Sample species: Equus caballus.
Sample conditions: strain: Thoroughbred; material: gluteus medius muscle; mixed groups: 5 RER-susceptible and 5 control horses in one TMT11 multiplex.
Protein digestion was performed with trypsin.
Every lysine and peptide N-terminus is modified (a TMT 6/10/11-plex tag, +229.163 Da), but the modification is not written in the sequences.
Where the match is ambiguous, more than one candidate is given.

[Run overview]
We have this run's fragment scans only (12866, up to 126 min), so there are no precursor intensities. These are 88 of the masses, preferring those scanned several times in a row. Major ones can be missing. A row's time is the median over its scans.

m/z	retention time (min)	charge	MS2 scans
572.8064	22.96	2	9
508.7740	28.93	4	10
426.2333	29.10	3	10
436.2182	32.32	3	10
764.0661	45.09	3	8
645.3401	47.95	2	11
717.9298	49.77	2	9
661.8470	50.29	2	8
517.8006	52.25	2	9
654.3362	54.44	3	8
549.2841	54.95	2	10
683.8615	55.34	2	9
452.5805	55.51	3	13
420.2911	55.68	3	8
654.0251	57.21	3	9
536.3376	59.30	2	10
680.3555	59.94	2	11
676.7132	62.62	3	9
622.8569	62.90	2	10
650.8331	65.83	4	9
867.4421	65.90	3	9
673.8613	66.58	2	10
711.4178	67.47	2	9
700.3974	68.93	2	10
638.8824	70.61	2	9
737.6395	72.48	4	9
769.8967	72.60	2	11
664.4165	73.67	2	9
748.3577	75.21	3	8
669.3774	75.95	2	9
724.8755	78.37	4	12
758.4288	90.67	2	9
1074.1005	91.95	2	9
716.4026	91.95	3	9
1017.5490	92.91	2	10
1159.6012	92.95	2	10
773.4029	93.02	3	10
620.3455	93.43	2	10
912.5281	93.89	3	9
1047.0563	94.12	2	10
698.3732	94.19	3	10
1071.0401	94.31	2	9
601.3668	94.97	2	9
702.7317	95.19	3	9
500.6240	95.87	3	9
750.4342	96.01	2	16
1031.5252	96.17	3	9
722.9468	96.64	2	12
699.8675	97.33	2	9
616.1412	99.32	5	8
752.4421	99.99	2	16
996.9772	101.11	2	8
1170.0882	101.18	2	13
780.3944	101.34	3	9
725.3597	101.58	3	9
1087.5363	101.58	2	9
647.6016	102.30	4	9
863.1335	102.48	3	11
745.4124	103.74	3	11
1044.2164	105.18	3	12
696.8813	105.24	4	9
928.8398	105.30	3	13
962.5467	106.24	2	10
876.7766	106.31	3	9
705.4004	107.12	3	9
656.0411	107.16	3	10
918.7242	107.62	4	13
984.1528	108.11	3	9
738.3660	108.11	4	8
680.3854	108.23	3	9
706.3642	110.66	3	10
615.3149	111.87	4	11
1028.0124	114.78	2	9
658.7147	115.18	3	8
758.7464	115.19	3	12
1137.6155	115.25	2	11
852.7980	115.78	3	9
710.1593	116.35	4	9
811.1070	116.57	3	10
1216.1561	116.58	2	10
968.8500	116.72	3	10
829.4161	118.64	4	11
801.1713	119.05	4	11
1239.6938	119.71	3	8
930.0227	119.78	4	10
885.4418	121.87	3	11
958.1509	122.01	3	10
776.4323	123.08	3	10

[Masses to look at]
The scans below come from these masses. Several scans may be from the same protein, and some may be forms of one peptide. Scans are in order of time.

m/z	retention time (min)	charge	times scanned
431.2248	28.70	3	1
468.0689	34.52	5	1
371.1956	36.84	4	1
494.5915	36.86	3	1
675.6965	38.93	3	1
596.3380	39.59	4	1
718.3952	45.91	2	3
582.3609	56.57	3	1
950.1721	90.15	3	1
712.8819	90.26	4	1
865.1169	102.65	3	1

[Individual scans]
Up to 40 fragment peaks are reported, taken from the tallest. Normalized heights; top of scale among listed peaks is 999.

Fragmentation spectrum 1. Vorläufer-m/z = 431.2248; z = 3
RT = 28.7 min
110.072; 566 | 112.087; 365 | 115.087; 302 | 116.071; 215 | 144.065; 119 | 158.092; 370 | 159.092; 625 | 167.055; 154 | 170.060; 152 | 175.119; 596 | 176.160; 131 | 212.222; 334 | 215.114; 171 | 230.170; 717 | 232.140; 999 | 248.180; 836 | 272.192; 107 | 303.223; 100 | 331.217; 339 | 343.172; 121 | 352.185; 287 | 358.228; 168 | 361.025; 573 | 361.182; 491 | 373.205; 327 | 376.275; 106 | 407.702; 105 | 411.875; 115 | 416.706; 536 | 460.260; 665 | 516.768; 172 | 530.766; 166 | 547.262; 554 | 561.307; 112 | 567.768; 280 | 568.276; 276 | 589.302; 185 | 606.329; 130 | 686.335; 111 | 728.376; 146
Best hit: TEERWEGR [very strong]
Fragment ions:
y2	232.14
intact tag	230.17
b2	460.26
W immonium	159.09
y1	175.12
y4	547.26
y6++	416.71
y3	361.18
y1-NH3	158.09
R-NH3 immonium	112.09
b1	331.22
b4++	373.21
y5++	352.19
b3	589.30
y2-NH3	215.11
b6++	530.77
b4-NH3	728.38
y3-H2O	343.17
a3	561.31
y5-NH3	686.34
y6-H2O++	407.70
a1	303.22

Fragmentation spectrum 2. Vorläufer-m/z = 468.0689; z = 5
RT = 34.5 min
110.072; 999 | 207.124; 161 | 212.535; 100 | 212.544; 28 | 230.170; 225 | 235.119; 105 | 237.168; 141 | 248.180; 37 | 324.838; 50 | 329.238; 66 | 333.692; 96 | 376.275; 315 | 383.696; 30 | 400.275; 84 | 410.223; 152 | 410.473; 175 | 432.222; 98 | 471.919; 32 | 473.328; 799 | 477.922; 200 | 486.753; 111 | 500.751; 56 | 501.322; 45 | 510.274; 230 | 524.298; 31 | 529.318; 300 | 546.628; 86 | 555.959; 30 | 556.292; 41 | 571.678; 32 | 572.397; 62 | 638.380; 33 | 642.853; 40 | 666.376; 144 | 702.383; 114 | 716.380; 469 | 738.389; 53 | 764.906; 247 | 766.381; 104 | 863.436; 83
Best hit: VAEHPQRPASEPHVVPK [very strong]
Fragment ions:
H immonium	110.07
y2	473.33
b11++	716.38
y1	376.28
b3	529.32
b12++	764.91
b12+++	510.27
intact tag	230.17
b11+++	477.92
int HP-CO	207.12
b4	666.38
y2++	237.17
int HP	235.12
b4++	333.69
b2	400.28
b1	329.24
y3	572.40
a3	501.32
b13+++ isotope	556.29
b10-H2O++	642.85
a4	638.38
b7++	524.30
b13+++	555.96

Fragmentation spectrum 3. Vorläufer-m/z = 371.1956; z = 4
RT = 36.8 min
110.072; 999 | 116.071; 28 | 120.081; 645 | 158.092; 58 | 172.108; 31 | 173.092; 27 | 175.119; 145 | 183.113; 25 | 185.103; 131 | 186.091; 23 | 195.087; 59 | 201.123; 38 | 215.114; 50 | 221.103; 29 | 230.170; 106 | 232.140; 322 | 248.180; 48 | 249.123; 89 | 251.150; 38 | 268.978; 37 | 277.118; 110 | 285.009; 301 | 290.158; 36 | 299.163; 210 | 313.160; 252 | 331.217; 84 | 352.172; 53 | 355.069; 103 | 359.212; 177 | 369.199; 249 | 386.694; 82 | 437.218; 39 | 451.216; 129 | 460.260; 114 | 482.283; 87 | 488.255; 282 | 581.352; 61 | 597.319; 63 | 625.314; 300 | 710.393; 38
Best hit: EEHFEVLHGR [very strong]
Fragment ions:
H immonium	110.07
F immonium	120.08
y2	232.14
b3	625.31
b2	488.26
b3++	313.16
y3	369.20
b1	359.21
y1	175.12
y3++	185.10
b5++	451.22
a2	460.26
int FE	277.12
intact tag	230.17
int FE-CO	249.12
y4	482.28
a1	331.22
b4++	386.69
a3	597.32
y5	581.35
int HG	195.09
y1-NH3	158.09
y3-NH3	352.17
y2-NH3	215.11
y6	710.39
int LH	251.15

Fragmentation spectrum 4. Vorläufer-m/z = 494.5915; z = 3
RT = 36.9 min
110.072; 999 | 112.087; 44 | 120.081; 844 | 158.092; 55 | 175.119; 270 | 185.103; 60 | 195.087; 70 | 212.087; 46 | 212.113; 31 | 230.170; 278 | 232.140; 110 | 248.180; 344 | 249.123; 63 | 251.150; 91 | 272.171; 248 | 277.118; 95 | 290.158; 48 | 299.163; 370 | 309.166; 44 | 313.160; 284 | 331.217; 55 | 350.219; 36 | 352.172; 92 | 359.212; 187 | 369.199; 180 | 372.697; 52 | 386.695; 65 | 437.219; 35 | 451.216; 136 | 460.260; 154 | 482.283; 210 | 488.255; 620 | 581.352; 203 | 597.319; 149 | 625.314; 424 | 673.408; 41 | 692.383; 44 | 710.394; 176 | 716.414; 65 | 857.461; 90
The same neutral mass as scan 3, in a different charge state and at about the same time. Shared peaks include scan 3's b5++, y1, y2, y3, y3++, y4, y5 and y6.
Best hit: EEHFEVLHGR [very strong]
Fragment ions:
H immonium	110.07
F immonium	120.08
b2	488.26
b3	625.31
b3++	313.16
intact tag	230.17
y1	175.12
y4	482.28
y5	581.35
b1	359.21
y3	369.20
y6	710.39
a2	460.26
a3	597.32
b5++	451.22
y2	232.14
int FE	277.12
y3-NH3	352.17
int LH	251.15
y7	857.46
int HG	195.09
b4++	386.70
int FE-CO	249.12
y3++	185.10
a1	331.22
y1-NH3	158.09
y6-H2O	692.38
R-NH3 immonium	112.09
int VLH	350.22

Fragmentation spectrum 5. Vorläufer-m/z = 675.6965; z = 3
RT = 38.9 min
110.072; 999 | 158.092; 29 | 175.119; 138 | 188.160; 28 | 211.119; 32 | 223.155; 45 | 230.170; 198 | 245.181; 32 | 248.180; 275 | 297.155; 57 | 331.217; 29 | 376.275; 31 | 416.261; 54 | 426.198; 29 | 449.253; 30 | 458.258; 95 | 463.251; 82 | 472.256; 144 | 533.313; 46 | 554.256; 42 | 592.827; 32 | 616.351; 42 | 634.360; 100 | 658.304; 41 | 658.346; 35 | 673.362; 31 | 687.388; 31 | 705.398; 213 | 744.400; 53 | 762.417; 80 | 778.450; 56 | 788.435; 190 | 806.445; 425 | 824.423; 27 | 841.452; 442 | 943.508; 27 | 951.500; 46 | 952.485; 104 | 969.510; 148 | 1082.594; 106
Best hit: TTTTATHIQPAQEQIR [very strong]
Fragment ions:
H immonium	110.07
y7	841.45
b6	806.45
b5	705.40
intact tag	230.17
b6-H2O	788.44
y8	969.51
b7++	472.26
y1	175.12
y9	1082.59
y8-NH3	952.49
b4	634.36
b7-H2O++	463.25
int QPA	297.16
a6	778.45
y3	416.26
y6	744.40
b3	533.31
y8-H2O	951.50
b4-H2O	616.35
int PAQEQ	554.26
b9++	592.83
b5-H2O	687.39
y5	673.36
y1-NH3	158.09
b1	331.22
int PAQE	426.20
y7-NH3	824.42
b7	943.51

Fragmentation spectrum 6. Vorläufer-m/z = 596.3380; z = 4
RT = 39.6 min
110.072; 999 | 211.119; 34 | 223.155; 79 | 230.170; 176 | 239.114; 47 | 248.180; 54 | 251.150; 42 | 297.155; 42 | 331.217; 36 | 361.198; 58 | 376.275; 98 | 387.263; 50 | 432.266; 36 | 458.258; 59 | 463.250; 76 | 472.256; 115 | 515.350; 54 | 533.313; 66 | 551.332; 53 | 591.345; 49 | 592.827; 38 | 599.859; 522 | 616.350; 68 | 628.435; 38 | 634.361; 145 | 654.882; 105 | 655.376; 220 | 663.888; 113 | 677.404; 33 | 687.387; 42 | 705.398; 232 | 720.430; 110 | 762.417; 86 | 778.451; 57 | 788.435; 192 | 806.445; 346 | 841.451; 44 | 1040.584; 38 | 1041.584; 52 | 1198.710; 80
Against scan 5, this peptide measures about 357.26 Da heavier. The peaks in common include that scan's b1, b3, b4, b5, b6, b7++ and b9++. Moved by the same mass: that scan's y7 to 1198.71 (y8 here).
Best hit: TTTTATHIQPAQEQIRK [very strong]
Fragment ions:
H immonium	110.07
y8++	599.86
b6	806.45
b5	705.40
y9-NH3++	655.38
b6-H2O	788.44
intact tag	230.17
b4	634.36
b7++	472.26
y9++	663.89
y10++	720.43
y9-H2O++	654.88
y1	376.28
y8	1198.71
int HI-CO	223.16
b7-H2O++	463.25
b4-H2O	616.35
b3	533.31
a6	778.45
y2-NH3	515.35
y7++	551.33
y4++	387.26
y8-NH3++	591.35
int TH	239.11
int QPA	297.16
b5-H2O	687.39
int HI	251.15
y3-NH3	628.44
b9++	592.83
b2	432.27
b1	331.22
int TH-CO	211.12
a5	677.40

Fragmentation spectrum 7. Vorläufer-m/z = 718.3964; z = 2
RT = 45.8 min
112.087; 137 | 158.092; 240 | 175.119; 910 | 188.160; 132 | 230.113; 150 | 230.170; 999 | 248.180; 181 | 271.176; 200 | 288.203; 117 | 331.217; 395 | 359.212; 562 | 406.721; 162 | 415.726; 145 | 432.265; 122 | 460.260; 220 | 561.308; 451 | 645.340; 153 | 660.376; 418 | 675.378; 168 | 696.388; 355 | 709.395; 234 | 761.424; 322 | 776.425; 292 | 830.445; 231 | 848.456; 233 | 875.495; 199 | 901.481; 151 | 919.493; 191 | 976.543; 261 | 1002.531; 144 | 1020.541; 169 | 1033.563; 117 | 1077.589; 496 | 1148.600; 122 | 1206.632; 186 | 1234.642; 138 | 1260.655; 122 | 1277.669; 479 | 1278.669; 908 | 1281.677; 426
Best hit: ETTVTSATQIR [very strong]
Fragment ions:
intact tag	230.17
y1	175.12
b1	359.21
y10	1077.59
b3	561.31
b4	660.38
a1	331.22
b5	761.42
y7	776.43
y9	976.54
y1-NH3	158.09
precursor-H2O++	709.40
b6	848.46
b6-H2O	830.45
b2	460.26
y2-NH3	271.18
y8	875.50
b7	919.49
b8	1020.54
y6	675.38
b7-H2O	901.48
int TQ	230.11
b8-H2O	1002.53
R-NH3 immonium	112.09
b9	1148.60
a2	432.27
y2	288.20

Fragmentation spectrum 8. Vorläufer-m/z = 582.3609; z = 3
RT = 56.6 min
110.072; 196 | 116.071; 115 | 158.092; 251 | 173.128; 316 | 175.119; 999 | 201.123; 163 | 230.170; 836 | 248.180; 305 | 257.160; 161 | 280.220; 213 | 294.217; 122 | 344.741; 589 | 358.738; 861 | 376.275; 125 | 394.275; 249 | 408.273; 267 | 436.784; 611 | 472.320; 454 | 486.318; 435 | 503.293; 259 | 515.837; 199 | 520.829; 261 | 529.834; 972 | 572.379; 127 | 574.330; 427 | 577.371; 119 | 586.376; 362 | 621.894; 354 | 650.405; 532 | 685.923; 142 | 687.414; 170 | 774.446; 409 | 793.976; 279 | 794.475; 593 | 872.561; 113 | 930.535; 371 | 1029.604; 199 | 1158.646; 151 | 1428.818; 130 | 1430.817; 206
Best hit: KEVGVSIAGATVR [very strong]
Fragment ions:
y1	175.12
b6++	529.83
b2++	358.74
intact tag	230.17
b4++	436.78
b9++	650.41
b5++	486.32
y6	574.33
y8	774.45
y10	930.54
b7++	586.38
b8++	621.89
int SI-CO	173.13
b3++	408.27
b6-H2O++	520.83
y5	503.29
y1-NH3	158.09
y11	1029.60
y7	687.41
int SI	201.12
y2-NH3	257.16
y12	1158.65
b10++	685.92
b1++	294.22
b7-H2O++	577.37
b4	872.56

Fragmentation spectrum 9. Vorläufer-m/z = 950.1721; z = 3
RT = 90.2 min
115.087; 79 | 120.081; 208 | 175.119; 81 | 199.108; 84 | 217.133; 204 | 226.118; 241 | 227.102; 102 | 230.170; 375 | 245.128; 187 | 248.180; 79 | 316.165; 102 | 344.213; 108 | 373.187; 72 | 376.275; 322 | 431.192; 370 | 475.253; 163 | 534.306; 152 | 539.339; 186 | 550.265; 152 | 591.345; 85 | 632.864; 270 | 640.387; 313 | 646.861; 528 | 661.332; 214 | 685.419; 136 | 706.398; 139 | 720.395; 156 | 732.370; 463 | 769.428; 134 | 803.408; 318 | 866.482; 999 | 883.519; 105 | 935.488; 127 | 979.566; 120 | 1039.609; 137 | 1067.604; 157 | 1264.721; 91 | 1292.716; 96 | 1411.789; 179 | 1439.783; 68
Best hit: VRAEPTPSPQFPFADIPETYK [very strong]
Fragment ions:
y5	866.48
b10++	646.86
intact tag	230.17
int PFAD	431.19
y1	376.28
y3	640.39
int PQ	226.12
F immonium	120.08
int FP-CO	217.13
int FP	245.13
y2	539.34
a11	1411.79
b8	1067.60
b11++	720.40
b8++	534.31
a8	1039.61
b4	685.42
y4	769.43
b15++	935.49
y6	979.57
b6	883.52
int EP	227.10
int PFA	316.17
b10	1292.72
a10	1264.72
int PT	199.11
int PQF	373.19
b11	1439.78

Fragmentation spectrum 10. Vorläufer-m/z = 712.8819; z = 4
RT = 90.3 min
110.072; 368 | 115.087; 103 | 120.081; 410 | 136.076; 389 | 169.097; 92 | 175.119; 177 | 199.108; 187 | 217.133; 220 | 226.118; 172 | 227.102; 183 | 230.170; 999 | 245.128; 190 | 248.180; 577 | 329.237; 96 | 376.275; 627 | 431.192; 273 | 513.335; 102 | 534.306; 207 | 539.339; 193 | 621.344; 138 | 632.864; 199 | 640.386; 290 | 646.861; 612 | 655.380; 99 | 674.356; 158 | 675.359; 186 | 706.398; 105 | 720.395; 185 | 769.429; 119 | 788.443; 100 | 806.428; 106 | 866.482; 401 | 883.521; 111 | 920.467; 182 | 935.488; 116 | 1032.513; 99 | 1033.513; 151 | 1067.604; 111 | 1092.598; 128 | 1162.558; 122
The same neutral mass as scan 9, in a different charge state and at about the same time. The peaks in common include that scan's b10++, b11++, b15++, y1, y2, y3, y4 and y5.
Best hit: VRAEPTPSPQFPFADIPETYK [very strong]
Fragment ions:
intact tag	230.17
y1	376.28
b10++	646.86
F immonium	120.08
y5	866.48
Y immonium	136.08
y3	640.39
int PFAD	431.19
int FP-CO	217.13
b8++	534.31
y2	539.34
int FP	245.13
int PT	199.11
b11++	720.40
int EP	227.10
int PQ	226.12
y4	769.43
b15++	935.49
b6	883.52
b8	1067.60
b1	329.24

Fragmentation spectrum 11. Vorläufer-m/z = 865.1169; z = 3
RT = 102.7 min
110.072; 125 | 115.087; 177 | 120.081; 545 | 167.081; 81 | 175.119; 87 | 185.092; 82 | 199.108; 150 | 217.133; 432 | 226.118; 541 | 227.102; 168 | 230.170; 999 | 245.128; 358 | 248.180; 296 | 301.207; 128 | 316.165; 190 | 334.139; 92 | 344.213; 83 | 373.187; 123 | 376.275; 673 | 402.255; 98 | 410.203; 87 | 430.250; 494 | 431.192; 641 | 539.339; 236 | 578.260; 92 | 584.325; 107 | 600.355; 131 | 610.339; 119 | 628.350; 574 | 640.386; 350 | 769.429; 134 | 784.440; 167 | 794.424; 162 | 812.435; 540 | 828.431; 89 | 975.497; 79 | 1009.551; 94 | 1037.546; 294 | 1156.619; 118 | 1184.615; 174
Compared with scan 9, the neutral mass is about 255.17 Da lighter. The peaks in common include that scan's y1, y2, y3 and y4. Moved by the same mass: scan 9's b4 to 430.25 (b2 here), b6 to 628.35 (b4 here), b8 to 812.44 (b6 here), b10 to 1037.55 (b8 here), b11 to 1184.62 (b9 here).
Best hit: AEPTPSPQFPFADIPETYK [very strong]
Fragment ions:
intact tag	230.17
y1	376.28
int PFAD	431.19
b4	628.35
F immonium	120.08
int PQ	226.12
b6	812.44
b2	430.25
int FP-CO	217.13
int FP	245.13
y3	640.39
b8	1037.55
y2	539.34
int PFA	316.17
b9	1184.62
int EP	227.10
a6	784.44
b6-H2O	794.42
int PT	199.11
y4	769.43
a4	600.36
b1	301.21
int PQF	373.19
b4-H2O	610.34
a9	1156.62
a2	402.26
a8	1009.55
int FAD	334.14
int PSPQ	410.20
int PS	185.09
int PS-H2O	167.08

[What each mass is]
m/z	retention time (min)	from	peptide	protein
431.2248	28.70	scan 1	TEERWEGR	TTN
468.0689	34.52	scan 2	VAEHPQRPASEPHVVPK	TTN
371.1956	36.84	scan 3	EEHFEVLHGR	TTN
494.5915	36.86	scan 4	EEHFEVLHGR	TTN
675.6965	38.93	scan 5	TTTTATHIQPAQEQIR	TTN
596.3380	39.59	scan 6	TTTTATHIQPAQEQIRK	TTN
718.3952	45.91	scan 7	ETTVTSATQIR	TTN
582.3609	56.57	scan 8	KEVGVSIAGATVR	TTN
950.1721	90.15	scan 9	VRAEPTPSPQFPFADIPETYK	TTN
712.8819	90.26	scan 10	VRAEPTPSPQFPFADIPETYK	TTN
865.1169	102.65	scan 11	AEPTPSPQFPFADIPETYK	TTN

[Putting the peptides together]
- Scans 1, 2, 3, 4, 5, 6, 7, 8, 9, 10 and 11: 9 peptides of Titin (TTN, A0A5F5PKC5). These scans cover residues 357-375, 449-465, 605-621, 730-750 and 759-781 of its 34359 residues.